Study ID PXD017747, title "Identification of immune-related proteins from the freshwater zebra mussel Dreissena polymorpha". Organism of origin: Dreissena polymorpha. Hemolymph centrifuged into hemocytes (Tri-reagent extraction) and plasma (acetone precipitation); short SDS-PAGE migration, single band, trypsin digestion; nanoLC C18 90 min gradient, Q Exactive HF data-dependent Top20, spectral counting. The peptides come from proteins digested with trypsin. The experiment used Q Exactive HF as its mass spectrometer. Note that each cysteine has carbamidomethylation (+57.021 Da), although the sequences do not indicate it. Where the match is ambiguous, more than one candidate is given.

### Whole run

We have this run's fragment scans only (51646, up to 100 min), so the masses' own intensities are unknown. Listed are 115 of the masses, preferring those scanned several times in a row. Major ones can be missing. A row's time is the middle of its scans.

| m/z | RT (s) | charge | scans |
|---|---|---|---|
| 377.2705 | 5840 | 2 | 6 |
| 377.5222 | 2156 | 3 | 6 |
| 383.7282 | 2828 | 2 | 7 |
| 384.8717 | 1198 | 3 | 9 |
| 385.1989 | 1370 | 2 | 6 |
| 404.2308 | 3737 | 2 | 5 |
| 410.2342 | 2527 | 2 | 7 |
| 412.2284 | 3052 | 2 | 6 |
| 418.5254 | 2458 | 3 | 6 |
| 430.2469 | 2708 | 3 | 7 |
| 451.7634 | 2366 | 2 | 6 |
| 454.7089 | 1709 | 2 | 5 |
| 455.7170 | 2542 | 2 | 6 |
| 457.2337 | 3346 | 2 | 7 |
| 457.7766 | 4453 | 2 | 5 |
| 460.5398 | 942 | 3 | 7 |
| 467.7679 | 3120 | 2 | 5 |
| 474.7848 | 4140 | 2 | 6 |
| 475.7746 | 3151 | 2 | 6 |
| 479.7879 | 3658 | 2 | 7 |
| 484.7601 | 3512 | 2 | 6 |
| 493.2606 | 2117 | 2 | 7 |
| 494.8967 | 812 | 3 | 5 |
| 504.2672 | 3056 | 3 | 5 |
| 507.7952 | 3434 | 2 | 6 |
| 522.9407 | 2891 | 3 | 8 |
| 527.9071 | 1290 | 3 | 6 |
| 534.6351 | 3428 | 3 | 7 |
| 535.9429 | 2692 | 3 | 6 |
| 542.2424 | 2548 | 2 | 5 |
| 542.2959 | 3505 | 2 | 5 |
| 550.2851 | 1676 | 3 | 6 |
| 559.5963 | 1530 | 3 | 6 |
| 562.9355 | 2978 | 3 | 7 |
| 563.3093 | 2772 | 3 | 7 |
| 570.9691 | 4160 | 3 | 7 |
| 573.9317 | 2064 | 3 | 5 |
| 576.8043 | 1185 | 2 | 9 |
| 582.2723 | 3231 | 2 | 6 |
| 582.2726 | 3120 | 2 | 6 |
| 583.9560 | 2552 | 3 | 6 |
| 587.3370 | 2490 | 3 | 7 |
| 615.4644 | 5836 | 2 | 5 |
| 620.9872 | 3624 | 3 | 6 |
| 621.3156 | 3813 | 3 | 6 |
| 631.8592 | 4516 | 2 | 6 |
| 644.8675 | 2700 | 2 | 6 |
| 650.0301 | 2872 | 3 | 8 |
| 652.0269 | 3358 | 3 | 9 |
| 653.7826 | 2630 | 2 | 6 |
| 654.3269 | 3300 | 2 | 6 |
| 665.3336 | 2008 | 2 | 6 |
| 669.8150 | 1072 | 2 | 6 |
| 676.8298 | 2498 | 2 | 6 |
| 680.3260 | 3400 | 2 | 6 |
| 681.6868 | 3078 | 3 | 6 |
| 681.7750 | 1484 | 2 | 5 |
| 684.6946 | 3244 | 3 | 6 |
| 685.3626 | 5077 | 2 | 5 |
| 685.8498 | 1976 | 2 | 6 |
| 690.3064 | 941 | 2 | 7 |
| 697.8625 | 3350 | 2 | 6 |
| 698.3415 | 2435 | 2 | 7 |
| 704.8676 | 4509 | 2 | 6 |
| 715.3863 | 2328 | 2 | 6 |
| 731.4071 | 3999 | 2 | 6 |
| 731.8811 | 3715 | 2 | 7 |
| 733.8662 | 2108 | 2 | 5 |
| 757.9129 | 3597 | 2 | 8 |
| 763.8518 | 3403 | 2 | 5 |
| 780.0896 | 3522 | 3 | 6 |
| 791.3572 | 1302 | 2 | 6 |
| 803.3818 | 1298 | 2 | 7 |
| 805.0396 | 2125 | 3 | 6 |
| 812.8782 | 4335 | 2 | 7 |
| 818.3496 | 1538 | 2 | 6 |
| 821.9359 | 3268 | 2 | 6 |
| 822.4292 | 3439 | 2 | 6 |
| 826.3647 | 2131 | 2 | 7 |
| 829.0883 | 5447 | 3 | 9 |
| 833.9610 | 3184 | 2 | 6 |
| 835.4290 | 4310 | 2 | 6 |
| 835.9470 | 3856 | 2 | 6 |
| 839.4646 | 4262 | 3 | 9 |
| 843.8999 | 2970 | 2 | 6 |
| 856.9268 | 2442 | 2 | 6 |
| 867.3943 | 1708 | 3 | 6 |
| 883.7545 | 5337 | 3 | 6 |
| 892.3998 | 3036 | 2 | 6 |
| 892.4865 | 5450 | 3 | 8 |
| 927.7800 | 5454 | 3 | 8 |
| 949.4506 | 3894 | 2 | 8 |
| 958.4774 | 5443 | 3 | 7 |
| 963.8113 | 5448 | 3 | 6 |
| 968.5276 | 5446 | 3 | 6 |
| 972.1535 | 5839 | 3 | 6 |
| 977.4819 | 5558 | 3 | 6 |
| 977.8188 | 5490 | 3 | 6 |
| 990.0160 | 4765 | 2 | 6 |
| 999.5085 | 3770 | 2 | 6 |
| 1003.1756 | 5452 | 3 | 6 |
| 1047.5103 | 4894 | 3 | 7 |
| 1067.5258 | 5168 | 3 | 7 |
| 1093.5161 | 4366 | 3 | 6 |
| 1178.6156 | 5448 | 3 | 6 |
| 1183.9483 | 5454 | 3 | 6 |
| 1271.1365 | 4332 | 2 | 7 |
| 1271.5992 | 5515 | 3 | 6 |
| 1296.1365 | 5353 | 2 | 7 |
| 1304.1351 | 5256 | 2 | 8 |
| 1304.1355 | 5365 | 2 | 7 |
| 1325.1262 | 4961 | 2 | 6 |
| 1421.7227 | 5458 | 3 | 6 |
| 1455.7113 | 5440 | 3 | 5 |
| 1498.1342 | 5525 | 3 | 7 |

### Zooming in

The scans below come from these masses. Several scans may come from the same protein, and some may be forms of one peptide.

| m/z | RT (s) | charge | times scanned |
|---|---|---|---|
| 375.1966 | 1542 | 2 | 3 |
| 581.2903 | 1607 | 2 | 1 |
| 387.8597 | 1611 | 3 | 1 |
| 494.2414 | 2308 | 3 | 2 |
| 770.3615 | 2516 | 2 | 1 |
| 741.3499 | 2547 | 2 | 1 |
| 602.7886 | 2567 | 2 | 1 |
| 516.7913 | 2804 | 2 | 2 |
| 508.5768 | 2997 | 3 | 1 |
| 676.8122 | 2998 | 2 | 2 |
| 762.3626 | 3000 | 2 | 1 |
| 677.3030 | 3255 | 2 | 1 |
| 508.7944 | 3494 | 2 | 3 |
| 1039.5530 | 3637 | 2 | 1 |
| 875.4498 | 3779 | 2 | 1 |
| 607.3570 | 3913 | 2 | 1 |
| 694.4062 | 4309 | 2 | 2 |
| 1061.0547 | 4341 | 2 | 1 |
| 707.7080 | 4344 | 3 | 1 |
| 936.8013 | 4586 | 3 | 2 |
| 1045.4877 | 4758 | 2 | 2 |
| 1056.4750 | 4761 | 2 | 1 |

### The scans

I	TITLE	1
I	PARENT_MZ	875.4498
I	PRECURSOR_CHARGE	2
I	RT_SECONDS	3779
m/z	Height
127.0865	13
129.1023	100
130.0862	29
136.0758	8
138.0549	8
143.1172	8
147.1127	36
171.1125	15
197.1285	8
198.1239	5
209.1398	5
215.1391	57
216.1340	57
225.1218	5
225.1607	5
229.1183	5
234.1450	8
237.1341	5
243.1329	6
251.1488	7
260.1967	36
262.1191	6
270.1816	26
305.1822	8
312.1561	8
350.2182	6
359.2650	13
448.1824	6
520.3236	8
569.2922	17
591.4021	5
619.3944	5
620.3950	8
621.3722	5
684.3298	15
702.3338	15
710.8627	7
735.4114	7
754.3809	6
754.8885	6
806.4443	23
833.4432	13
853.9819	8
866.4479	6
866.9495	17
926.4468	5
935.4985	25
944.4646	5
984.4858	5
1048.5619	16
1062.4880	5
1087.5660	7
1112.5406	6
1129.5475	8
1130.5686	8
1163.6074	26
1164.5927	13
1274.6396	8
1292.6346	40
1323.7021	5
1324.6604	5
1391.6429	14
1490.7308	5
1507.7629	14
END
Proposed sequence: EISKEDLEANFDVIK [99%]
Assigned peaks: 129.1023 [y1-H2O]; 216.1340 [internal SK]; 215.1391 [a2]; 1292.6346 [y11]; 147.1127 [y1]; 260.1967 [y2]; 130.0862 [y1-NH3]; 1163.6074 [y10]; 935.4985 [y8]; 806.4443 [y7]; 569.2922 [b5-H2O]; 866.9495 [p-NH3++]; 1048.5619 [y9]; 684.3298 [b6-H2O]; 702.3338 [b6]; 1507.7629 [y13]; 1391.6429 [b12]; 359.2650 [y3]; 1129.5475 [b10]; 312.1561 [b3-H2O]; 1274.6396 [y11-H2O]; 710.8627 [y12++]; 735.4114 [y6]; 866.4479 [p-H2O++]; 754.8885 [y13++ isotope]; 243.1329 [b2]; 448.1824 [internal ANFD]; 754.3809 [y13++]; 262.1191 [internal NF]; 926.4468 [b8-H2O]; 1490.7308 [y13-NH3]; 621.3722 [y5]; 229.1183 [internal DL]; 944.4646 [b8]; 198.1239 [internal SK-H2O]; 225.1218 [b2-H2O]

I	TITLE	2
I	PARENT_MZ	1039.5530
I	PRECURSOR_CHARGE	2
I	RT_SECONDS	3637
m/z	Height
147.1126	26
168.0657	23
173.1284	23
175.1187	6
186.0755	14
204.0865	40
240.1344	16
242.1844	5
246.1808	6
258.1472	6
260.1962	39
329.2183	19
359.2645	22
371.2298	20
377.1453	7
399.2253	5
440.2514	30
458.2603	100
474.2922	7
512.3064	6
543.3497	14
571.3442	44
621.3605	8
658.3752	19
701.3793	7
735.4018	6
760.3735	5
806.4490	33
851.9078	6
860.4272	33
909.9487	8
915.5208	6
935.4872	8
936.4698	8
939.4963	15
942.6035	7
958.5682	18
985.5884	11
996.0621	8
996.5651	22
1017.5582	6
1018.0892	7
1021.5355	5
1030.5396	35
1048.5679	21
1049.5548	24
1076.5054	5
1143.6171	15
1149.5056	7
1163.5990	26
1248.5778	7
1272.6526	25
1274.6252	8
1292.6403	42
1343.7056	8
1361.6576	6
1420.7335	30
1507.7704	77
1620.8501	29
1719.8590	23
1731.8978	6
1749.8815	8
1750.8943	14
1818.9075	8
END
Against scan 1, the neutral mass is about 328.21 Da heavier. The peaks in common include scan 1's y5, y6, y7, y8, y9, y10, y11 and y13. Shifted by that mass: that scan's b2 to 571.3442 (b5 here), b6 to 1030.5396 (b9 here), b8 to 1272.6526 (b11 here), b12 to 1719.8590 (b15 here).
Proposed sequence: SLKEISKEDLEANFDVIK [99%]
Assigned peaks: 458.2603 [b4]; 1507.7704 [y13]; 571.3442 [b5]; 1292.6403 [y11]; 260.1962 [y2]; 1030.5396 [b9]; 860.4272 [b15++]; 806.4490 [y7]; 1420.7335 [y12]; 440.2514 [b4-H2O]; 1620.8501 [y14]; 1163.5990 [y10]; 147.1126 [y1]; 1272.6526 [b11]; 1719.8590 [b15]; 173.1284 [a2]; 359.2645 [y3]; 1048.5679 [y9]; 371.2298 [internal LKE]; 329.2183 [b3]; 658.3752 [b6]; 240.1344 [internal KE-H2O]; 1143.6171 [b10]; 939.4963 [y16++]; 543.3497 [a5]; 1750.8943 [y15 isotope]; 909.9487 [b16++]; 1749.8815 [y15]; 621.3605 [y5]; 1274.6252 [y11-H2O]; 1343.7056 [b12]; 1818.9075 [b16]; 935.4872 [y8]; 474.2922 [y4]; 377.1453 [internal NFD]; 851.9078 [b15-NH3++]; 1731.8978 [y15-H2O]; 735.4018 [y6]; 915.5208 [b8]; 258.1472 [internal KE]; 242.1844 [y2-H2O]

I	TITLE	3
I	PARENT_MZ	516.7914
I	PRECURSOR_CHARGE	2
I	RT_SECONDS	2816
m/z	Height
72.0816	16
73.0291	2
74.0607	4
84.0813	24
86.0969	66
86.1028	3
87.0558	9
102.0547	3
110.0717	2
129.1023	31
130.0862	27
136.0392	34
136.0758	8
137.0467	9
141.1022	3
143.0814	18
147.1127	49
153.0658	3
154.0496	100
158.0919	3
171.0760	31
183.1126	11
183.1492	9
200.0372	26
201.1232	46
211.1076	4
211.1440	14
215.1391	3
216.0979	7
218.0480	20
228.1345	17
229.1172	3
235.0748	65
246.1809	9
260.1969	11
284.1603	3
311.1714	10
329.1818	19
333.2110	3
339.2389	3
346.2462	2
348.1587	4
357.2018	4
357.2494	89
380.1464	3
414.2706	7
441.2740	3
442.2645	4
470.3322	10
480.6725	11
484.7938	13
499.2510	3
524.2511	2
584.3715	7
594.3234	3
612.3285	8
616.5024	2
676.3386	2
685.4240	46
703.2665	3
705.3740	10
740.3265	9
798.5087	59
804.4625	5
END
Proposed sequence: SM(+15.99)ITNLPLK [99%]
Assigned peaks: 357.2494 [y3]; 86.0969 [imm. L/I]; 235.0748 [b2]; 798.5087 [y7]; 147.1127 [y1]; 685.4240 [y6]; 171.0760 [b2-CH4SO]; 129.1023 [y1-H2O]; 130.0862 [y1-NH3]; 84.0813 [imm. K-NH3]; 329.1818 [internal ITN]; 228.1345 [internal NL]; 211.1440 [internal LP]; 484.7938 [p-CH4SO++]; 260.1969 [y2]; 311.1714 [internal ITN-H2O]; 470.3322 [y4]; 87.0558 [imm. N]; 183.1492 [internal LP-CO]; 584.3715 [y5]; 216.0979 [internal TN]; 348.1587 [b3]; 442.2645 [internal ITNL]; 74.0607 [imm. T]; 284.1603 [b3-CH4SO]; 339.2389 [y3-H2O]; 499.2510 [b5-CH4SO]; 215.1391 [internal IT]; 676.3386 [b6]

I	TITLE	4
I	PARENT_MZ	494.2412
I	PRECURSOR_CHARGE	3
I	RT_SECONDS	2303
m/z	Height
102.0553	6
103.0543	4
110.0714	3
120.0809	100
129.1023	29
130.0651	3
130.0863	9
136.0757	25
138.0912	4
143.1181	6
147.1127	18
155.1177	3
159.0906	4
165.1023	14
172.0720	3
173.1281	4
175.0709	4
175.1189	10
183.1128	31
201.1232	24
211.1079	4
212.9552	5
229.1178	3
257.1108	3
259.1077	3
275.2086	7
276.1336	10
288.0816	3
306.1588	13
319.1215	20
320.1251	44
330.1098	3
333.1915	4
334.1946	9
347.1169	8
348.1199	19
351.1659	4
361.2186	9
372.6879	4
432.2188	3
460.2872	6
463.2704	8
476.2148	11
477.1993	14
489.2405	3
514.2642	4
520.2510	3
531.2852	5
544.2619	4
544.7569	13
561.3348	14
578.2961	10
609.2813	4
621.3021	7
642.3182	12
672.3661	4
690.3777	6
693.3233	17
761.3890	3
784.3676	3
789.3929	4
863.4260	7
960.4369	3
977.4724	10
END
Proposed sequence: EVFQNGLDDGMKK [99%]
Assigned peaks: 120.0809 [imm. F]; 129.1023 [y1-H2O]; 201.1232 [a2]; 147.1127 [y1]; 693.3233 [y6]; 544.7569 [y10-NH3++]; 977.4724 [y9]; 578.2961 [y5]; 130.0863 [y1-NH3]; 463.2704 [y4]; 275.2086 [y2]; 863.4260 [y8]; 102.0553 [a1]; 211.1079 [b2-H2O]; 544.2619 [y10-H2O++]; 288.0816 [internal DDG]; 432.2188 [y8++]; 960.4369 [y9-NH3]; 229.1178 [b2]; 489.2405 [y9++]

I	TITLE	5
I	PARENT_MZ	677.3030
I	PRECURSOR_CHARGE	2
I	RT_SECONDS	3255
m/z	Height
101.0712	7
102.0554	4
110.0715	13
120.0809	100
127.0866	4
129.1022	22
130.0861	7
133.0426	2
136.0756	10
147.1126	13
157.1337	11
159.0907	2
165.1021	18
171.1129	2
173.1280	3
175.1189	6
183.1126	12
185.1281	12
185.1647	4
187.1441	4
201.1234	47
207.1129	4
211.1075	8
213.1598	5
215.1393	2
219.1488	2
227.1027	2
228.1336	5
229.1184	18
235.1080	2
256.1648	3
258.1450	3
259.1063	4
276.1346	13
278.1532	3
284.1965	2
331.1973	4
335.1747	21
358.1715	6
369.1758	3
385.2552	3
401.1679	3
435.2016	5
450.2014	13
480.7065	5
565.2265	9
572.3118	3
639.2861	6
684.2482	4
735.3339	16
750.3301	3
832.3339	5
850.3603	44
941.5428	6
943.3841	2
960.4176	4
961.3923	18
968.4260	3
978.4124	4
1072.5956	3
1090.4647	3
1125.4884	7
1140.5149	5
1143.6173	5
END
Against scan 4, this peptide measures about 127.11 Da lighter. The peaks in common include scan 4's b2 and y1. Moved by the same mass: scan 4's y9 to 850.3603 (y8 here).
Proposed sequence: EVFQN(+0.98)GLDDGMK [99%]
Assigned peaks: 120.0809 [imm. F]; 201.1234 [a2]; 850.3603 [y8]; 129.1022 [y1-H2O]; 335.1747 [y3]; 961.3923 [y9-NH3]; 229.1184 [b2]; 735.3339 [y7]; 450.2014 [y4]; 276.1346 [internal FQ]; 147.1126 [y1]; 565.2265 [y5]; 211.1075 [b2-H2O]; 1125.4884 [y10]; 130.0861 [y1-NH3]; 101.0712 [imm. Q]; 480.7065 [y9-H2O++]; 102.0554 [a1]; 960.4176 [y9-H2O]; 978.4124 [y9]; 401.1679 [internal N(+0.98)GLD]; 278.1532 [y2]; 171.1129 [internal GL]

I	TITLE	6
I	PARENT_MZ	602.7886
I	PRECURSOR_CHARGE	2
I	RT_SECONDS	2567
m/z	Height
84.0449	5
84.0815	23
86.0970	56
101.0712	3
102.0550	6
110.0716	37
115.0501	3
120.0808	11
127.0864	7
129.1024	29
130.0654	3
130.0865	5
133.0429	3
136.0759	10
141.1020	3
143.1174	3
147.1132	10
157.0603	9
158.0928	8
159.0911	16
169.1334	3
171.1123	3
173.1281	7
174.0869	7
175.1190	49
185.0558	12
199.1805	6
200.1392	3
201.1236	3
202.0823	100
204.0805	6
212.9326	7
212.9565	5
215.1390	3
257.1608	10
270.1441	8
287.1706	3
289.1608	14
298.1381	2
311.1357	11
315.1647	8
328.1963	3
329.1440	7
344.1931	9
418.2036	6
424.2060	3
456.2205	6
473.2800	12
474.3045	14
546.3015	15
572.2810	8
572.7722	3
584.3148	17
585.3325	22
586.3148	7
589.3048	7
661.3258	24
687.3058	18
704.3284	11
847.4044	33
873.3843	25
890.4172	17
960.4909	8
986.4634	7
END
Proposed sequence: SNIWDK(+43.01)ENR [90%]
Assigned peaks: 202.0823 [b2]; 86.0970 [imm. L/I]; 175.1190 [y1]; 873.3843 [y6-NH3]; 687.3058 [y5-NH3]; 890.4172 [y6]; 159.0911 [imm. W]; 289.1608 [y2]; 185.0558 [b2-NH3]; 704.3284 [y5]; 572.2810 [y4-NH3]; 158.0928 [y1-NH3]; 315.1647 [b3]; 174.0869 [a2]; 589.3048 [y4]; 986.4634 [y7-NH3]; 418.2036 [y3]; 102.0550 [imm. E]; 84.0449 [imm. E-H2O]; 287.1706 [a3]; 298.1381 [b3-NH3]

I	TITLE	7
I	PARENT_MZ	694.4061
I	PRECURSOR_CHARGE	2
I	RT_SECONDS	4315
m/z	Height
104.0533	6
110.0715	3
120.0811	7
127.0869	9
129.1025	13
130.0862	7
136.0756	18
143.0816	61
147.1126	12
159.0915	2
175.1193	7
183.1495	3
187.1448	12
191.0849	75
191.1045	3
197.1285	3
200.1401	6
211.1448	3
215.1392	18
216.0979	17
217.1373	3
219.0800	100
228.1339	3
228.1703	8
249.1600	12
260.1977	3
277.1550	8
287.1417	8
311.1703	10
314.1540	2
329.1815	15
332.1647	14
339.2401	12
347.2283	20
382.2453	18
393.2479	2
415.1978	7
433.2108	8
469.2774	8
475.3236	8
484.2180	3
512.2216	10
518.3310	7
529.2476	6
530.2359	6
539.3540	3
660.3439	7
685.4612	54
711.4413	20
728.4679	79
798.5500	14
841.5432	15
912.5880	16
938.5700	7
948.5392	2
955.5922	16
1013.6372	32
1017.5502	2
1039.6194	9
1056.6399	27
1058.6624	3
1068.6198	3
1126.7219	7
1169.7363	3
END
Proposed sequence: SMITNLPLK(+43.01)SLK [90%]
Assigned peaks: 219.0800 [b2]; 728.4679 [y6]; 191.0849 [a2]; 1056.6399 [y9]; 347.2283 [y3]; 711.4413 [y6-NH3]; 215.1392 [internal IT]; 382.2453 [internal PLK(+43.01)]; 216.0979 [internal TN]; 955.5922 [y8]; 841.5432 [y7]; 329.1815 [internal ITN]; 332.1647 [b3]; 129.1025 [y1-H2O]; 187.1448 [internal IT-CO]; 147.1126 [y1]; 311.1703 [internal ITN-H2O]; 1039.6194 [y9-NH3]; 469.2774 [internal PLK(+43.01)S]; 433.2108 [b4]; 518.3310 [y4]; 660.3439 [b6]; 130.0862 [y1-NH3]; 938.5700 [y8-NH3]; 415.1978 [b4-H2O]; 200.1401 [internal NL-CO]; 104.0533 [imm. M]; 529.2476 [b5-H2O]; 530.2359 [b5-NH3]; 260.1977 [y2]; 211.1448 [internal LP]; 1169.7363 [y10]; 183.1495 [internal LP-CO]; 197.1285 [internal IT-H2O]; 228.1339 [internal NL]; 314.1540 [b3-H2O]

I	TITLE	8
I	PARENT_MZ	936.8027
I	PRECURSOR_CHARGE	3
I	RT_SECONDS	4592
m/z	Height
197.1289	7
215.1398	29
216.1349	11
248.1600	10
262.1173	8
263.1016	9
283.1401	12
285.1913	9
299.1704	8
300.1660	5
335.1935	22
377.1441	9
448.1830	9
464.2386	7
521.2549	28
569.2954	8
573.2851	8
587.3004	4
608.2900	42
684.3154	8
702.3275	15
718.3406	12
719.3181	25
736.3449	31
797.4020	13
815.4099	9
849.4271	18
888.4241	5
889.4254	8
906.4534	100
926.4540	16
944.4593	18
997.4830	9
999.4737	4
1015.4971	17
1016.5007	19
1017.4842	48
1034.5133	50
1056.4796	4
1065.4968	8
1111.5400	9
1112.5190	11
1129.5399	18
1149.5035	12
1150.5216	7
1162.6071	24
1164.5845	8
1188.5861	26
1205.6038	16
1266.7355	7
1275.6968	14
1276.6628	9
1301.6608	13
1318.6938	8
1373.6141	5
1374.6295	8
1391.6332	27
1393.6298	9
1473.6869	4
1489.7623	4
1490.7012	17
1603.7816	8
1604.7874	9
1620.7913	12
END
Compared with scan 1, this peptide measures about 1058.50 Da heavier. Shared peaks include that scan's b6, b8, b10 and b12. Shifted by that mass: that scan's y1 to 1205.6038 (y11 here), y2 to 1318.6938 (y12 here).
Proposed sequence: EISKEDLEANFDVIK(+43.01)QGIQSGESTK [90%]
Assigned peaks: 906.4534 [y9]; 1034.5133 [y10]; 1017.4842 [y10-NH3]; 608.2900 [y6]; 736.3449 [y7]; 215.1398 [a2]; 521.2549 [y5]; 1391.6332 [b12]; 1188.5861 [y11-NH3]; 719.3181 [y7-NH3]; 335.1935 [y3]; 1016.5007 [y10-H2O]; 944.4593 [b8]; 849.4271 [y8]; 1129.5399 [b10]; 1015.4971 [b9]; 1490.7012 [b13]; 1205.6038 [y11]; 926.4540 [b8-H2O]; 702.3275 [b6]; 797.4020 [b7-H2O]; 1301.6608 [y12-NH3]; 718.3406 [y7-H2O]; 216.1349 [internal SK]; 1112.5190 [b10-NH3]; 248.1600 [y2]; 285.1913 [internal IK(+43.01)]; 1111.5400 [y20++]; 263.1016 [internal FD]; 1604.7874 [b14 isotope]; 815.4099 [b7]; 997.4830 [y18++]; 377.1441 [internal NFD]; 448.1830 [internal ANFD]; 262.1173 [internal NF]; 1164.5845 [b21-NH3++]; 299.1704 [internal QGI]; 569.2954 [b5-H2O]; 1318.6938 [y12]; 889.4254 [y9-NH3]; 684.3154 [b6-H2O]; 1374.6295 [b12-NH3]; 1603.7816 [b14]; 464.2386 [y4]; 300.1660 [internal K(+43.01)Q]; 1373.6141 [b12-H2O]; 587.3004 [b5]; 1473.6869 [b13-NH3]

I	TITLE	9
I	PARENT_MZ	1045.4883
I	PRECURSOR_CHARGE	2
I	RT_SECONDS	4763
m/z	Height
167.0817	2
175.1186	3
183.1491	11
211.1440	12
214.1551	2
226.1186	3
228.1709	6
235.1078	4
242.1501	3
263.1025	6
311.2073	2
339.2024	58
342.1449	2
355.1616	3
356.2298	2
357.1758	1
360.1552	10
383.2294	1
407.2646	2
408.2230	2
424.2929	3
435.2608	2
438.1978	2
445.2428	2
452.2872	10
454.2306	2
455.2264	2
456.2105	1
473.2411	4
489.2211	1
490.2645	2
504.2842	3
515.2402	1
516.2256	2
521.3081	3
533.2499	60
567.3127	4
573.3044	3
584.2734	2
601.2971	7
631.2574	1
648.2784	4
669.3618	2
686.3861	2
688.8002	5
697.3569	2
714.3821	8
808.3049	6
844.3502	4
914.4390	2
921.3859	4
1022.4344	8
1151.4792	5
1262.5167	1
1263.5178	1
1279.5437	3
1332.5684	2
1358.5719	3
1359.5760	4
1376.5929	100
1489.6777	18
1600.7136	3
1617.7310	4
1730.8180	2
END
Proposed sequence: DFPLQLPQETLCDPTCR [99%]
Assigned peaks: 1376.5929 [y11]; 533.2499 [y4]; 339.2024 [internal PLQ]; 1489.6777 [y12]; 211.1440 [internal PL]; 183.1491 [internal PL-CO]; 360.1552 [b3]; 452.2872 [internal PLQL]; 714.3821 [b6]; 1022.4344 [y8]; 601.2971 [b5]; 263.1025 [b2]; 808.3049 [y6]; 688.8002 [y11++]; 1151.4792 [y9]; 1359.5760 [y11-NH3]; 235.1078 [a2]; 1617.7310 [y13]; 473.2411 [b4]; 921.3859 [y7]; 648.2784 [y5]; 355.1616 [internal PQE]; 1600.7136 [y13-NH3]; 242.1501 [internal LQ]; 1279.5437 [y10]; 1358.5719 [y11-H2O]; 226.1186 [internal PQ]; 573.3044 [a5]; 175.1186 [y1]; 686.3861 [a6]; 214.1551 [internal LQ-CO]; 516.2256 [y4-NH3]; 584.2734 [b5-NH3]; 1730.8180 [y14]; 445.2428 [a4]; 455.2264 [b4-H2O]; 342.1449 [b3-H2O]; 697.3569 [b6-NH3]; 914.4390 [y15++]; 456.2105 [internal PQET]; 515.2402 [y4-H2O]; 1263.5178 [y10-NH3 isotope]; 1262.5167 [y10-NH3]

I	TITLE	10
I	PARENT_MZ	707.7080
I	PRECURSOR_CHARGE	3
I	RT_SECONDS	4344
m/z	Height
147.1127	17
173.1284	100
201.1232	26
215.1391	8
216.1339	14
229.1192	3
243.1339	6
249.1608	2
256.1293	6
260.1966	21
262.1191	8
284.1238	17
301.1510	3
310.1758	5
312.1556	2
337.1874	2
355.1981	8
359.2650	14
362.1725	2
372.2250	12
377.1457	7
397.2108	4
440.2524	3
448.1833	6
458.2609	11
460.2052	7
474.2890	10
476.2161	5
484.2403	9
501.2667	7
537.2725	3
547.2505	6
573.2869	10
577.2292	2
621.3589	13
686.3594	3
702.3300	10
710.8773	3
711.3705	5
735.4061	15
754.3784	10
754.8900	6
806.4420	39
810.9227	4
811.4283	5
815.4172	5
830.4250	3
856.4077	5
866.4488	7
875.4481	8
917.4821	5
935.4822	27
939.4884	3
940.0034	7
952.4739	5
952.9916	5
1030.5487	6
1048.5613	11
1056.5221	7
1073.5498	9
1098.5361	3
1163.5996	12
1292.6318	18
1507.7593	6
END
Relative to scan 2, the neutral mass is about 43.01 Da heavier. The peaks in common include scan 2's y5, y6, y7, y8, y9, y10, y11 and y13. Moved by the same mass: that scan's b3 to 372.2250, b4 to 501.2667, b9 to 1073.5498.
Proposed sequence: SLK(+43.01)EISKEDLEANFDVIK [90%]
Assigned peaks: 173.1284 [a2]; 806.4420 [y7]; 935.4822 [y8]; 201.1232 [b2]; 260.1966 [y2]; 1292.6318 [y11]; 147.1127 [y1]; 735.4061 [y6]; 216.1339 [internal SK]; 359.2650 [y3]; 621.3589 [y5]; 372.2250 [b3]; 1163.5996 [y10]; 458.2609 [internal EISK]; 1048.5613 [y9]; 573.2869 [y10-H2O++]; 474.2890 [y4]; 754.3784 [y13++]; 1073.5498 [b9]; 484.2403 [b4-NH3]; 875.4481 [y15++]; 355.1981 [b3-NH3]; 262.1191 [internal NF]; 215.1391 [internal EI-CO]; 460.2052 [internal SKED]; 1056.5221 [b9-NH3]; 501.2667 [b4]; 377.1457 [internal NFD]; 866.4488 [y15-H2O++]; 1507.7593 [y13]; 1030.5487 [y9-H2O]; 243.1339 [internal EI]; 448.1833 [internal ANFD]; 811.4283 [y14++ isotope]; 952.4739 [y16-NH3++]; 476.2161 [internal NFDV]; 815.4172 [b14-H2O++]; 917.4821 [y8-H2O]; 810.9227 [y14++]; 710.8773 [y12++]; 301.1510 [internal K(+43.01)E]; 229.1192 [internal DL]; 537.2725 [b9++]; 362.1725 [internal FDV]

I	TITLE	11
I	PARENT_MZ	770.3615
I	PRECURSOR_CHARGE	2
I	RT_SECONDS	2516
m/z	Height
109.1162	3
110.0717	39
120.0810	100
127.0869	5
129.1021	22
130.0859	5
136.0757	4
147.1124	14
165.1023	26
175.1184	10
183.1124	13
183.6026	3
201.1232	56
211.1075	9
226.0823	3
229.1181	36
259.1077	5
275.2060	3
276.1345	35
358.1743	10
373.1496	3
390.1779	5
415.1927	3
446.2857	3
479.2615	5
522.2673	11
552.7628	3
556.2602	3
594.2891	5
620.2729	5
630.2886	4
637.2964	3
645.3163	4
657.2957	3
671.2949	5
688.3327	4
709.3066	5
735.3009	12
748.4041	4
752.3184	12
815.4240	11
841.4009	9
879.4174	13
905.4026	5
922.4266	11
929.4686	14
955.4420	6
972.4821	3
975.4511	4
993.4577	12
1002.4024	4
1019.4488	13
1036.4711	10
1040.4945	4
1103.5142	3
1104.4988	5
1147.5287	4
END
Proposed sequence: EVFQNGLDDGM(+15.99)K(+43.01)K [35%]
Assigned peaks: 120.0810 [imm. F]; 201.1232 [a2]; 229.1181 [b2]; 276.1345 [internal FQ]; 129.1021 [y1-H2O]; 147.1124 [y1]; 1019.4488 [y9-NH3]; 735.3009 [y6-NH3]; 752.3184 [y6]; 922.4266 [y8]; 522.2673 [y4]; 358.1743 [b3-H2O]; 1036.4711 [y9]; 211.1075 [b2-H2O]; 620.2729 [y5-NH3]; 905.4026 [y8-NH3]; 390.1779 [internal FQN]; 130.0859 [y1-NH3]; 637.2964 [y5]; 657.2957 [b6-H2O]

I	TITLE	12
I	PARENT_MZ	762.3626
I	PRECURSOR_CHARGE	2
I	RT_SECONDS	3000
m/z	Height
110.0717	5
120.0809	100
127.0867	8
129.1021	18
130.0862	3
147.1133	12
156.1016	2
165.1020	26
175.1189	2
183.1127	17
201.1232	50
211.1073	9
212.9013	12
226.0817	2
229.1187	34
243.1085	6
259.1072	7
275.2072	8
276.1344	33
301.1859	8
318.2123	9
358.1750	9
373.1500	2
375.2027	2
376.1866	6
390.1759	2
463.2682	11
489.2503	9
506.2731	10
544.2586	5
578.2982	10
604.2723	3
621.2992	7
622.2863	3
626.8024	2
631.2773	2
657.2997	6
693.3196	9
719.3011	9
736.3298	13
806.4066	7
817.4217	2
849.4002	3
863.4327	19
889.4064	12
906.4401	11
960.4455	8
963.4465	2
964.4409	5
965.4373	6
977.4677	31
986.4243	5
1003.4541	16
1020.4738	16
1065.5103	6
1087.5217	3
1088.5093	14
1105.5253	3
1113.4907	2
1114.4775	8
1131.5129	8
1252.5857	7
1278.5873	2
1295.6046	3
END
Compared with scan 4, the neutral mass is about 43.01 Da heavier. Recurring here: that scan's b2 and y1. Moved by the same mass: scan 4's y2 to 318.2123, y4 to 506.2731, y5 to 621.2992, y6 to 736.3298, y8 to 906.4401.
Proposed sequence: EVFQNGLDDGMK(+43.01)K [90%]
Assigned peaks: 120.0809 [imm. F]; 201.1232 [a2]; 229.1187 [b2]; 276.1344 [internal FQ]; 129.1021 [y1-H2O]; 1020.4738 [y9]; 1003.4541 [y9-NH3]; 736.3298 [y6]; 147.1133 [y1]; 889.4064 [y8-NH3]; 906.4401 [y8]; 506.2731 [y4]; 358.1750 [b3-H2O]; 489.2503 [y4-NH3]; 318.2123 [y2]; 211.1073 [b2-H2O]; 719.3011 [y6-NH3]; 1131.5129 [y10-NH3]; 301.1859 [y2-NH3]; 621.2992 [y5]; 657.2997 [b6-H2O]; 243.1085 [internal QN]; 376.1866 [b3]; 130.0862 [y1-NH3]; 604.2723 [y5-NH3]; 849.4002 [y7]; 1295.6046 [y11]; 390.1759 [internal FQN]; 1278.5873 [y11-NH3]; 375.2027 [internal VFQ]

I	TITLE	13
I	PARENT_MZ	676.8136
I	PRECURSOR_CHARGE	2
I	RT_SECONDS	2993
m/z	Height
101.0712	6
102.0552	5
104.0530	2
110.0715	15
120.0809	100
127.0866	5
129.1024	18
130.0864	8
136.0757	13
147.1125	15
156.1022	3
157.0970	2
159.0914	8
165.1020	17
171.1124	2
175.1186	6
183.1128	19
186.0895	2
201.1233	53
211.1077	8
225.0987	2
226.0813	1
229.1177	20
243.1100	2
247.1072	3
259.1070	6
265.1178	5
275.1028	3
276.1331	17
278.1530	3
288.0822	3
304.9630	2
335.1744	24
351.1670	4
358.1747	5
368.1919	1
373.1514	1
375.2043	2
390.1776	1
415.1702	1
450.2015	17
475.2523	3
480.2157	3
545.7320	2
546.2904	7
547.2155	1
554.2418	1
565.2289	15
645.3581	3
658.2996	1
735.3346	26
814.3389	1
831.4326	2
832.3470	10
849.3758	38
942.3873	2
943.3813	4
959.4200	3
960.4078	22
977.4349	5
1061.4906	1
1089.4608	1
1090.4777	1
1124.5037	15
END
Relative to scan 5, this peptide measures about 0.98 Da lighter. Recurring here: that scan's b2, y1, y2, y3, y4, y5 and y7. Shifted by that mass: that scan's y8 to 849.3758, y9 to 977.4349, y10 to 1124.5037.
Proposed sequence: EVFQNGLDDGMK [99%]
Assigned peaks: 120.0809 [imm. F]; 201.1233 [a2]; 849.3758 [y8]; 735.3346 [y7]; 335.1744 [y3]; 960.4078 [y9-NH3]; 229.1177 [b2]; 129.1024 [y1-H2O]; 276.1331 [internal FQ]; 450.2015 [y4]; 565.2289 [y5]; 1124.5037 [y10]; 147.1125 [y1]; 832.3470 [y8-NH3]; 130.0864 [y1-NH3]; 211.1077 [b2-H2O]; 101.0712 [imm. Q]; 977.4349 [y9]; 102.0552 [a1]; 358.1747 [b3-H2O]; 480.2157 [y9-H2O++]; 959.4200 [y9-H2O]; 278.1530 [y2]; 288.0822 [internal DDG]; 375.2043 [internal VFQ]; 243.1100 [internal QN]; 171.1124 [internal GL]; 104.0530 [imm. M]; 390.1776 [internal FQN]; 554.2418 [y10-NH3++]; 547.2155 [y5-H2O]

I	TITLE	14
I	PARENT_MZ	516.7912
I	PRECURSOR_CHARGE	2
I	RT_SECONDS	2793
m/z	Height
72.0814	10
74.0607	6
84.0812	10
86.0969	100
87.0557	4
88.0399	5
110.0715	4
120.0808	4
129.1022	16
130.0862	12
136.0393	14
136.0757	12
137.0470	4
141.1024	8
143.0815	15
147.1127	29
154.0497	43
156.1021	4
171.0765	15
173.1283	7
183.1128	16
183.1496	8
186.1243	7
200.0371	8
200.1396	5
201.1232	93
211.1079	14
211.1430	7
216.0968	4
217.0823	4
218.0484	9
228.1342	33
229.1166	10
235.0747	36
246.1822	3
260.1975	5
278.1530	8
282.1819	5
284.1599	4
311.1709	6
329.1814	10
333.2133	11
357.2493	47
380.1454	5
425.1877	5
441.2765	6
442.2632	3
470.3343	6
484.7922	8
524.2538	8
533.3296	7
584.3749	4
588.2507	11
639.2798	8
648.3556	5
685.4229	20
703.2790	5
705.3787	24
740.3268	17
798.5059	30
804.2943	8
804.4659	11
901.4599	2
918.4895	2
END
Same precursor as scan 3 and at about the same time. The peaks in common include scan 3's b2, y1, y2, y3, y4, y5, y6 and y7.
Proposed sequence: SM(+15.99)ITNLPLK [99%]
Assigned peaks: 86.0969 [imm. L/I]; 357.2493 [y3]; 235.0747 [b2]; 798.5059 [y7]; 147.1127 [y1]; 685.4229 [y6]; 129.1022 [y1-H2O]; 171.0765 [b2-CH4SO]; 130.0862 [y1-NH3]; 329.1814 [internal ITN]; 84.0812 [imm. K-NH3]; 484.7922 [p-CH4SO++]; 311.1709 [internal ITN-H2O]; 470.3343 [y4]; 74.0607 [imm. T]; 260.1975 [y2]; 87.0557 [imm. N]; 584.3749 [y5]; 284.1599 [b3-CH4SO]; 442.2632 [internal ITNL]

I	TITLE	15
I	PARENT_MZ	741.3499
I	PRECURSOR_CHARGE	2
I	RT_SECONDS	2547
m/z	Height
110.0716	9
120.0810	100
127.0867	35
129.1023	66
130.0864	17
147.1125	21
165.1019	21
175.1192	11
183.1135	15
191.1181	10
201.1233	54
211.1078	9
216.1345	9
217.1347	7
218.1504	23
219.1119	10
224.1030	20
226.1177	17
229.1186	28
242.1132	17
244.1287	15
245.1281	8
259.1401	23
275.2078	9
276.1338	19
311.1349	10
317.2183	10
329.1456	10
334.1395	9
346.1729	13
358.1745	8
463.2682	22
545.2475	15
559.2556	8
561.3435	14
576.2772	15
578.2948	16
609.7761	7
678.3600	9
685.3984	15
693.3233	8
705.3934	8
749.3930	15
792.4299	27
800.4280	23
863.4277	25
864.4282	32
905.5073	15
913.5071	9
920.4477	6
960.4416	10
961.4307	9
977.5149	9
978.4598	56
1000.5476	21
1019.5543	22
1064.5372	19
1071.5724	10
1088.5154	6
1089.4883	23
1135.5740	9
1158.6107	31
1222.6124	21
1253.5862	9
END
Against scan 4, this peptide measures about 0.98 Da heavier. The peaks in common include scan 4's b2, y1, y2, y4, y5, y6 and y8. Shifted by that mass: scan 4's y9 to 978.4598.
Proposed sequence: EVFQN(+0.98)GLDDGMKK [98%]
Assigned peaks: 120.0810 [imm. F]; 129.1023 [y1-H2O]; 978.4598 [y9]; 201.1233 [a2]; 229.1186 [b2]; 863.4277 [y8]; 1089.4883 [y10-NH3]; 463.2682 [y4]; 147.1125 [y1]; 130.0864 [y1-NH3]; 578.2948 [y5]; 545.2475 [y10-NH3++]; 960.4416 [y9-H2O]; 961.4307 [y9-NH3]; 275.2078 [y2]; 1253.5862 [y11]; 211.1078 [b2-H2O]; 358.1745 [b3-H2O]; 693.3233 [y6]; 1088.5154 [y10-H2O]

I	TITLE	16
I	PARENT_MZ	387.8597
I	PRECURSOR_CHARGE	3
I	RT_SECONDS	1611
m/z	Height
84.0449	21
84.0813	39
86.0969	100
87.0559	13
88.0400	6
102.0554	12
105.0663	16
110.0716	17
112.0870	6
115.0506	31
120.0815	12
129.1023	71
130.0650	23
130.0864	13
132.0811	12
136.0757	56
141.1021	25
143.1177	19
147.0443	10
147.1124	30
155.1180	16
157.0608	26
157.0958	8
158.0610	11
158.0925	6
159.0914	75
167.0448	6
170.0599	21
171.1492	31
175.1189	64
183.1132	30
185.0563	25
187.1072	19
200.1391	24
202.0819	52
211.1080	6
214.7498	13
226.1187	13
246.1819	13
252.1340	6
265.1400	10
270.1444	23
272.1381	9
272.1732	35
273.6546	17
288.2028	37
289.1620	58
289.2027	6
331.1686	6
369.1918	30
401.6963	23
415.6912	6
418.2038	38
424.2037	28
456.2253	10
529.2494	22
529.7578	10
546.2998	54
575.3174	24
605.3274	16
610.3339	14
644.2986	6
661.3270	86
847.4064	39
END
Relative to scan 6, the neutral mass is about 43.01 Da lighter. Recurring here: scan 6's b2, y1, y2 and y3. Moved by the same mass: scan 6's y4 to 546.2998, y5 to 661.3270, y6 to 847.4064.
Proposed sequence: SNIWDKENR [99%]
Assigned peaks: 86.0969 [imm. L/I]; 661.3270 [y5]; 159.0914 [imm. W]; 175.1189 [y1]; 289.1620 [y2]; 546.2998 [y4]; 202.0819 [b2]; 84.0813 [imm. K-NH3]; 847.4064 [y6]; 418.2038 [y3]; 424.2037 [y6++]; 185.0563 [b2-NH3]; 84.0449 [imm. E-H2O]; 273.6546 [y4++]; 87.0559 [imm. N]; 102.0554 [imm. E]; 265.1400 [y4-NH3++]; 272.1381 [y2-NH3]; 158.0925 [y1-NH3]; 112.0870 [imm. R-NH3]; 644.2986 [y5-NH3]; 88.0400 [imm. D]; 331.1686 [y5++]; 415.6912 [y6-NH3++]

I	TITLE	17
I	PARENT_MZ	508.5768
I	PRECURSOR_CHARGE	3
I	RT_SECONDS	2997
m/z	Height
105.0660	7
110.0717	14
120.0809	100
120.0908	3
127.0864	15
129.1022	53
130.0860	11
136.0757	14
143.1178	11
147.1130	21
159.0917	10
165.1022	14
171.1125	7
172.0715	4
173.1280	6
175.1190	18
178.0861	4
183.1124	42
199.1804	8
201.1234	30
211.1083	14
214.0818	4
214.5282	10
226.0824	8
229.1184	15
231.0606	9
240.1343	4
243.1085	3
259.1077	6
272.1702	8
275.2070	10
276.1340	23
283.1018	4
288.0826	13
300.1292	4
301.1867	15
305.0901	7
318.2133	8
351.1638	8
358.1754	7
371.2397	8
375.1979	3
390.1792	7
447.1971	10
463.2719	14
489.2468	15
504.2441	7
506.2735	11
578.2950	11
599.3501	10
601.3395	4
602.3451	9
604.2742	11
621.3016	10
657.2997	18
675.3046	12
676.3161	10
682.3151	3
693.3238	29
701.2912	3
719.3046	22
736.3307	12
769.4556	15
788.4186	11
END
Same neutral mass as scan 12, at another charge and at about the same time. Recurring here: scan 12's b2, y1, y2, y4, y5 and y6.
Proposed sequence: EVFQNGLDDGMK(+43.01)K [90%]
Assigned peaks: 120.0809 [imm. F]; 129.1022 [y1-H2O]; 201.1234 [a2]; 276.1340 [internal FQ]; 719.3046 [y6-NH3]; 147.1130 [y1]; 657.2997 [b6-H2O]; 301.1867 [y2-NH3]; 489.2468 [y4-NH3]; 229.1184 [b2]; 211.1083 [b2-H2O]; 288.0826 [internal DDG]; 675.3046 [b6]; 736.3307 [y6]; 506.2735 [y4]; 143.1178 [internal GL-CO]; 130.0860 [y1-NH3]; 604.2742 [y5-NH3]; 621.3016 [y5]; 447.1971 [internal FQNG]; 231.0606 [internal DD]; 318.2133 [y2]; 390.1792 [internal FQN]; 358.1754 [b3-H2O]; 504.2441 [b4]; 171.1125 [internal GL]; 300.1292 [internal QNG]; 172.0715 [internal NG]; 243.1085 [internal QN]

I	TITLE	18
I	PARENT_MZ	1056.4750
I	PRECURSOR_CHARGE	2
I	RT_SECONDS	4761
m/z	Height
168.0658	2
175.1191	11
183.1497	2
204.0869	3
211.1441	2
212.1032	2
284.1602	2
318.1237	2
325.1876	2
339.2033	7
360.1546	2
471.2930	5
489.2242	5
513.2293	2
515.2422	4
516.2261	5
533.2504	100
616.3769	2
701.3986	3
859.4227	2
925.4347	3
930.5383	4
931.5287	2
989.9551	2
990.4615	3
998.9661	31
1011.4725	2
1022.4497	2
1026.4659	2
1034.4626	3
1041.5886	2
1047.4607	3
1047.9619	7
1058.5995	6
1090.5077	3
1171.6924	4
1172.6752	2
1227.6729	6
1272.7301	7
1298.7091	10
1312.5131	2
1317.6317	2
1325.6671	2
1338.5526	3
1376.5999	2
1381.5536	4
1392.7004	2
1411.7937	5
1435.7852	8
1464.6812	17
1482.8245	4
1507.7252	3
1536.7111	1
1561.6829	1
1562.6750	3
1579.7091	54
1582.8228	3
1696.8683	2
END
Proposed sequence: none found

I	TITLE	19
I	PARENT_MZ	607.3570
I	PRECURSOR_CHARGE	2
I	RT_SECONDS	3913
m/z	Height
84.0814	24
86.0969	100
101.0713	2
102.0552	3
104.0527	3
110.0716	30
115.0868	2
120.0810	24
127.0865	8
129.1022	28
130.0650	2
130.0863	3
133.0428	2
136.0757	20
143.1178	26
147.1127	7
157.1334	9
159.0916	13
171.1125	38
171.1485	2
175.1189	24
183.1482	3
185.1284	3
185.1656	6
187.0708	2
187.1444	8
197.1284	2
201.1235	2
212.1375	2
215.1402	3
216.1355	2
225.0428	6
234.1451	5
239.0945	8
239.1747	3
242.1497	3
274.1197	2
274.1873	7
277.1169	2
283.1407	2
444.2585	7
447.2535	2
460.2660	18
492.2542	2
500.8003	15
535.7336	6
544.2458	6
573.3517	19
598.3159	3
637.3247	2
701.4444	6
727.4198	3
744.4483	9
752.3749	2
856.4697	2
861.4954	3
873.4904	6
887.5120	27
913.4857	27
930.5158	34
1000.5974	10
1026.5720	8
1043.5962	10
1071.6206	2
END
Proposed sequence: VAIGEK(+43.01)IWVR [90%]
Assigned peaks: 86.0969 [imm. L/I]; 171.1125 [b2]; 930.5158 [y7]; 913.4857 [y7-NH3]; 143.1178 [a2]; 175.1189 [y1]; 573.3517 [y4]; 460.2660 [y3]; 159.0916 [imm. W]; 1043.5962 [y8]; 157.1334 [internal AI-CO]; 744.4483 [y5]; 1026.5720 [y8-NH3]; 274.1873 [y2]; 873.4904 [y6]; 727.4198 [y5-NH3]; 102.0552 [imm. E]; 185.1284 [internal AI]; 242.1497 [internal AIG]; 856.4697 [y6-NH3]; 187.0708 [internal GE]

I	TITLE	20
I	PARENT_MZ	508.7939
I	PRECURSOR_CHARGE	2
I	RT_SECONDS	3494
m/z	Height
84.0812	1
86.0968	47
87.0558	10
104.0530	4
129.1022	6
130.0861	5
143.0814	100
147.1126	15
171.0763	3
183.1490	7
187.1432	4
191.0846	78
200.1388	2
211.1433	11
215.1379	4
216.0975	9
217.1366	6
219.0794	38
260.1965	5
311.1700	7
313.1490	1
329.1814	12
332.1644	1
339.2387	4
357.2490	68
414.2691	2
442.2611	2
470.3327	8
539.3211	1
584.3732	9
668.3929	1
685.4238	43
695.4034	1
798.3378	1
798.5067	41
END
Compared with scan 14, this peptide measures about 15.99 Da lighter. Shared peaks include scan 14's y1, y2, y3, y4, y5, y6 and y7. Shifted by that mass: that scan's b2 to 219.0794.
Proposed sequence: SMITNLPLK [99%]
Assigned peaks: 191.0846 [a2]; 357.2490 [y3]; 86.0968 [imm. L/I]; 685.4238 [y6]; 798.5067 [y7]; 219.0794 [b2]; 147.1126 [y1]; 329.1814 [internal ITN]; 211.1433 [internal LP]; 87.0558 [imm. N]; 584.3732 [y5]; 216.0975 [internal TN]; 470.3327 [y4]; 311.1700 [internal ITN-H2O]; 183.1490 [internal LP-CO]; 129.1022 [y1-H2O]; 260.1965 [y2]; 130.0861 [y1-NH3]; 104.0530 [imm. M]; 339.2387 [y3-H2O]; 187.1432 [internal IT-CO]; 215.1379 [internal IT]; 668.3929 [y6-NH3]; 332.1644 [b3]; 84.0812 [imm. K-NH3]

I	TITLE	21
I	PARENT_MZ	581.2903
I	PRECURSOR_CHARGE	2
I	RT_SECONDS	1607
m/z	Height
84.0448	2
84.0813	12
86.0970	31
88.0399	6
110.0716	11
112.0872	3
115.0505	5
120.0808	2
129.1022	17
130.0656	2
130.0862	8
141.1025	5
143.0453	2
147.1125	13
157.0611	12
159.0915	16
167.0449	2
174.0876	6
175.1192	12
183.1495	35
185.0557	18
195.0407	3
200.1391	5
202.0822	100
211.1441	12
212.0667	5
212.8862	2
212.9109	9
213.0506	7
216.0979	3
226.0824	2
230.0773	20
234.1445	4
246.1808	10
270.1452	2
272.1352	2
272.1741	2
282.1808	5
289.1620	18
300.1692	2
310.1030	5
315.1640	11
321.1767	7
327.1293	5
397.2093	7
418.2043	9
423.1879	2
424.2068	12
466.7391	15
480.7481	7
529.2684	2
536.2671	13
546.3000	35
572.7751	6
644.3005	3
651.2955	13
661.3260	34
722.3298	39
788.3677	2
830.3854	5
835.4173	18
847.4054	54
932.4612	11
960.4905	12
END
The same neutral mass as scan 16, in a different charge state and at about the same time. Shared peaks include scan 16's b2, y1, y2, y3, y4, y5, y6 and y6++.
Proposed sequence: SNIWDKENR [90%]
Assigned peaks: 202.0822 [b2]; 847.4054 [y6]; 546.3000 [y4]; 661.3260 [y5]; 86.0970 [imm. L/I]; 289.1620 [y2]; 185.0557 [b2-NH3]; 159.0915 [imm. W]; 84.0813 [imm. K-NH3]; 424.2068 [y6++]; 960.4905 [y7]; 175.1192 [y1]; 315.1640 [b3]; 418.2043 [y3]; 480.7481 [y7++]; 174.0876 [a2]; 88.0399 [imm. D]; 572.7751 [p-NH3++]; 830.3854 [y6-NH3]; 112.0872 [imm. R-NH3]; 644.3005 [y5-NH3]; 272.1741 [internal IW-CO]; 84.0448 [imm. E-H2O]; 272.1352 [y2-NH3]; 300.1692 [internal IW]; 529.2684 [y4-NH3]

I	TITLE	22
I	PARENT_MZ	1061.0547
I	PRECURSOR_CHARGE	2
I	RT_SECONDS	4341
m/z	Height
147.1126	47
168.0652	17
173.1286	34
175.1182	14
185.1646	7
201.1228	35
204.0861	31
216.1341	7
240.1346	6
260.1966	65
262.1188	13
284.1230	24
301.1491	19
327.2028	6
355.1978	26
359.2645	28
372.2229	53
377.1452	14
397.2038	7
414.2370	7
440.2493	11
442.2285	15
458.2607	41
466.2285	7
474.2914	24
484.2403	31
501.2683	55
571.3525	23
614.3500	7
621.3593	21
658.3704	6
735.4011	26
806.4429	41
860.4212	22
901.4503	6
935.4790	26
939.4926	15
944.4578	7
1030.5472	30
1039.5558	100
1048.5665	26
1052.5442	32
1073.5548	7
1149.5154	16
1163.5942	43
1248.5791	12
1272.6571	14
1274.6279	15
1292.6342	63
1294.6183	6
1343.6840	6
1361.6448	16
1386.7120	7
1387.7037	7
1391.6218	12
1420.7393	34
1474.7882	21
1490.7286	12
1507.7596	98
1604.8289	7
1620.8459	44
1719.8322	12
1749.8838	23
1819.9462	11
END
The same neutral mass as scan 10, in a different charge state and at about the same time. Shared peaks include that scan's y5, y6, y7, y8, y9, y10, y11 and y13.
Proposed sequence: SLK(+43.01)EISKEDLEANFDVIK [85%]
Assigned peaks: 1507.7596 [y13]; 260.1966 [y2]; 1292.6342 [y11]; 501.2683 [b4]; 372.2229 [b3]; 147.1126 [y1]; 1620.8459 [y14]; 1163.5942 [y10]; 806.4429 [y7]; 458.2607 [internal EISK]; 201.1228 [b2]; 173.1286 [a2]; 1420.7393 [y12]; 1052.5442 [p-NH3++]; 484.2403 [b4-NH3]; 1030.5472 [y9-H2O]; 359.2645 [y3]; 1048.5665 [y9]; 935.4790 [y8]; 735.4011 [y6]; 355.1978 [b3-NH3]; 474.2914 [y4]; 1749.8838 [y15]; 621.3593 [y5]; 301.1491 [internal K(+43.01)E]; 1274.6279 [y11-H2O]; 377.1452 [internal NFD]; 262.1188 [internal NF]; 1490.7286 [y13-NH3]; 1387.7037 [b12 isotope]; 614.3500 [b5]; 216.1341 [internal SK]; 414.2370 [internal LK(+43.01)E]; 1386.7120 [b12]; 1073.5548 [b9]

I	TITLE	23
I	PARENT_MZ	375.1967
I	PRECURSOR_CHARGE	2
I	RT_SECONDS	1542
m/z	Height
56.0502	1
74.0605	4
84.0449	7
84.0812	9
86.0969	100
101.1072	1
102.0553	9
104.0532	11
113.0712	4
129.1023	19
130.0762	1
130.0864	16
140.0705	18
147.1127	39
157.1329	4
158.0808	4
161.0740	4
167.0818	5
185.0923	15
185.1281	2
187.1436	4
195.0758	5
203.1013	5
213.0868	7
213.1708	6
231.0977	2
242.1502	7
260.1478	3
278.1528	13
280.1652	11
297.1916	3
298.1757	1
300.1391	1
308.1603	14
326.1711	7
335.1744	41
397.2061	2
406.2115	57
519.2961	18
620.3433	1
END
Proposed sequence: ETLAGMK [99%]
Assigned peaks: 86.0969 [imm. L/I]; 406.2115 [y4]; 335.1744 [y3]; 147.1127 [y1]; 129.1023 [y1-H2O]; 519.2961 [y5]; 130.0864 [y1-NH3]; 278.1528 [y2]; 104.0532 [imm. M]; 84.0812 [imm. K-NH3]; 102.0553 [a1]; 213.0868 [b2-H2O]; 326.1711 [b3-H2O]; 242.1502 [internal LAG]; 84.0449 [imm. E-H2O]; 203.1013 [a2]; 74.0605 [imm. T]; 157.1329 [internal LA-CO]; 231.0977 [b2]; 185.1281 [internal LA]; 397.2061 [b4-H2O]; 620.3433 [y6]; 101.1072 [imm. K]

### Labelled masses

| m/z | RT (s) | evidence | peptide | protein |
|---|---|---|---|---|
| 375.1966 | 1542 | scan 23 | ETLAGMK | Uncharacterized protein (A0A9D4LUD5) |
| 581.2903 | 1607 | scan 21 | SNIWDKENR | C1q domain-containing protein (A0A9D4BH43) |
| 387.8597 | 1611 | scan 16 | SNIWDKENR | C1q domain-containing protein (A0A9D4BH43) |
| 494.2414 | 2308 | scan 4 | EVFQNGLDDGMKK | Uncharacterized protein (A0A9D4LUD5) |
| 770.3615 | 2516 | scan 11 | EVFQNGLDDGM(+15.99)K(+43.01)K (only a guess) | Uncharacterized protein (A0A9D4LUD5), if the peptide is right |
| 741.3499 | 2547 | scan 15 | EVFQN(+0.98)GLDDGMKK | Uncharacterized protein (A0A9D4LUD5) |
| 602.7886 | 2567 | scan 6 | SNIWDK(+43.01)ENR | C1q domain-containing protein (A0A9D4BH43) |
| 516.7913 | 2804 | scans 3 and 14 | SM(+15.99)ITNLPLK | Uncharacterized protein (A0A9D4LUD5) |
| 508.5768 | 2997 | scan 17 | EVFQNGLDDGMK(+43.01)K | Uncharacterized protein (A0A9D4LUD5) |
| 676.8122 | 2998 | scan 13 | EVFQNGLDDGMK | Uncharacterized protein (A0A9D4LUD5) |
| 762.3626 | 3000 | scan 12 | EVFQNGLDDGMK(+43.01)K | Uncharacterized protein (A0A9D4LUD5) |
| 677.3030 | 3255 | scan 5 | EVFQN(+0.98)GLDDGMK | Uncharacterized protein (A0A9D4LUD5) |
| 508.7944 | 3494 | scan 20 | SMITNLPLK | Uncharacterized protein (A0A9D4LUD5) |
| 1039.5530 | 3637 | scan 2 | SLKEISKEDLEANFDVIK | Uncharacterized protein (A0A9D4LUD5) |
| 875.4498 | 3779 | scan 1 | EISKEDLEANFDVIK | Uncharacterized protein (A0A9D4LUD5) |
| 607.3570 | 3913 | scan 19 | VAIGEK(+43.01)IWVR | C1q domain-containing protein (A0A9D4BH43) |
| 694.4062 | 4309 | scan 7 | SMITNLPLK(+43.01)SLK | Uncharacterized protein (A0A9D4LUD5) |
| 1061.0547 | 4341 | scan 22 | SLK(+43.01)EISKEDLEANFDVIK | Uncharacterized protein (A0A9D4LUD5) |
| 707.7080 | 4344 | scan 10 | SLK(+43.01)EISKEDLEANFDVIK | Uncharacterized protein (A0A9D4LUD5) |
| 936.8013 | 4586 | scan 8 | EISKEDLEANFDVIK(+43.01)QGIQSGESTK | Uncharacterized protein (A0A9D4LUD5) |
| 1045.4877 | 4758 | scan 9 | DFPLQLPQETLCDPTCR | Uncharacterized protein (A0A9D4LUD5) |
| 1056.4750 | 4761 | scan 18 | unknown | - |

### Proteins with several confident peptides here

- Scans 1, 2, 3, 4, 5, 7, 8, 9, 10, 12, 13, 14, 15, 17, 20, 22 and 23: 9 peptides of Uncharacterized protein (DPMN_026951, A0A9D4LUD5). These scans cover residues 61-90 and 107-150 of its 326 residues. Scan 11 may belong here too.
- Scans 6, 16, 19 and 21: 2 peptides of C1q domain-containing protein (DPMN_192722, A0A9D4BH43). These scans cover residues 188-196 and 207-216 of its 242 residues.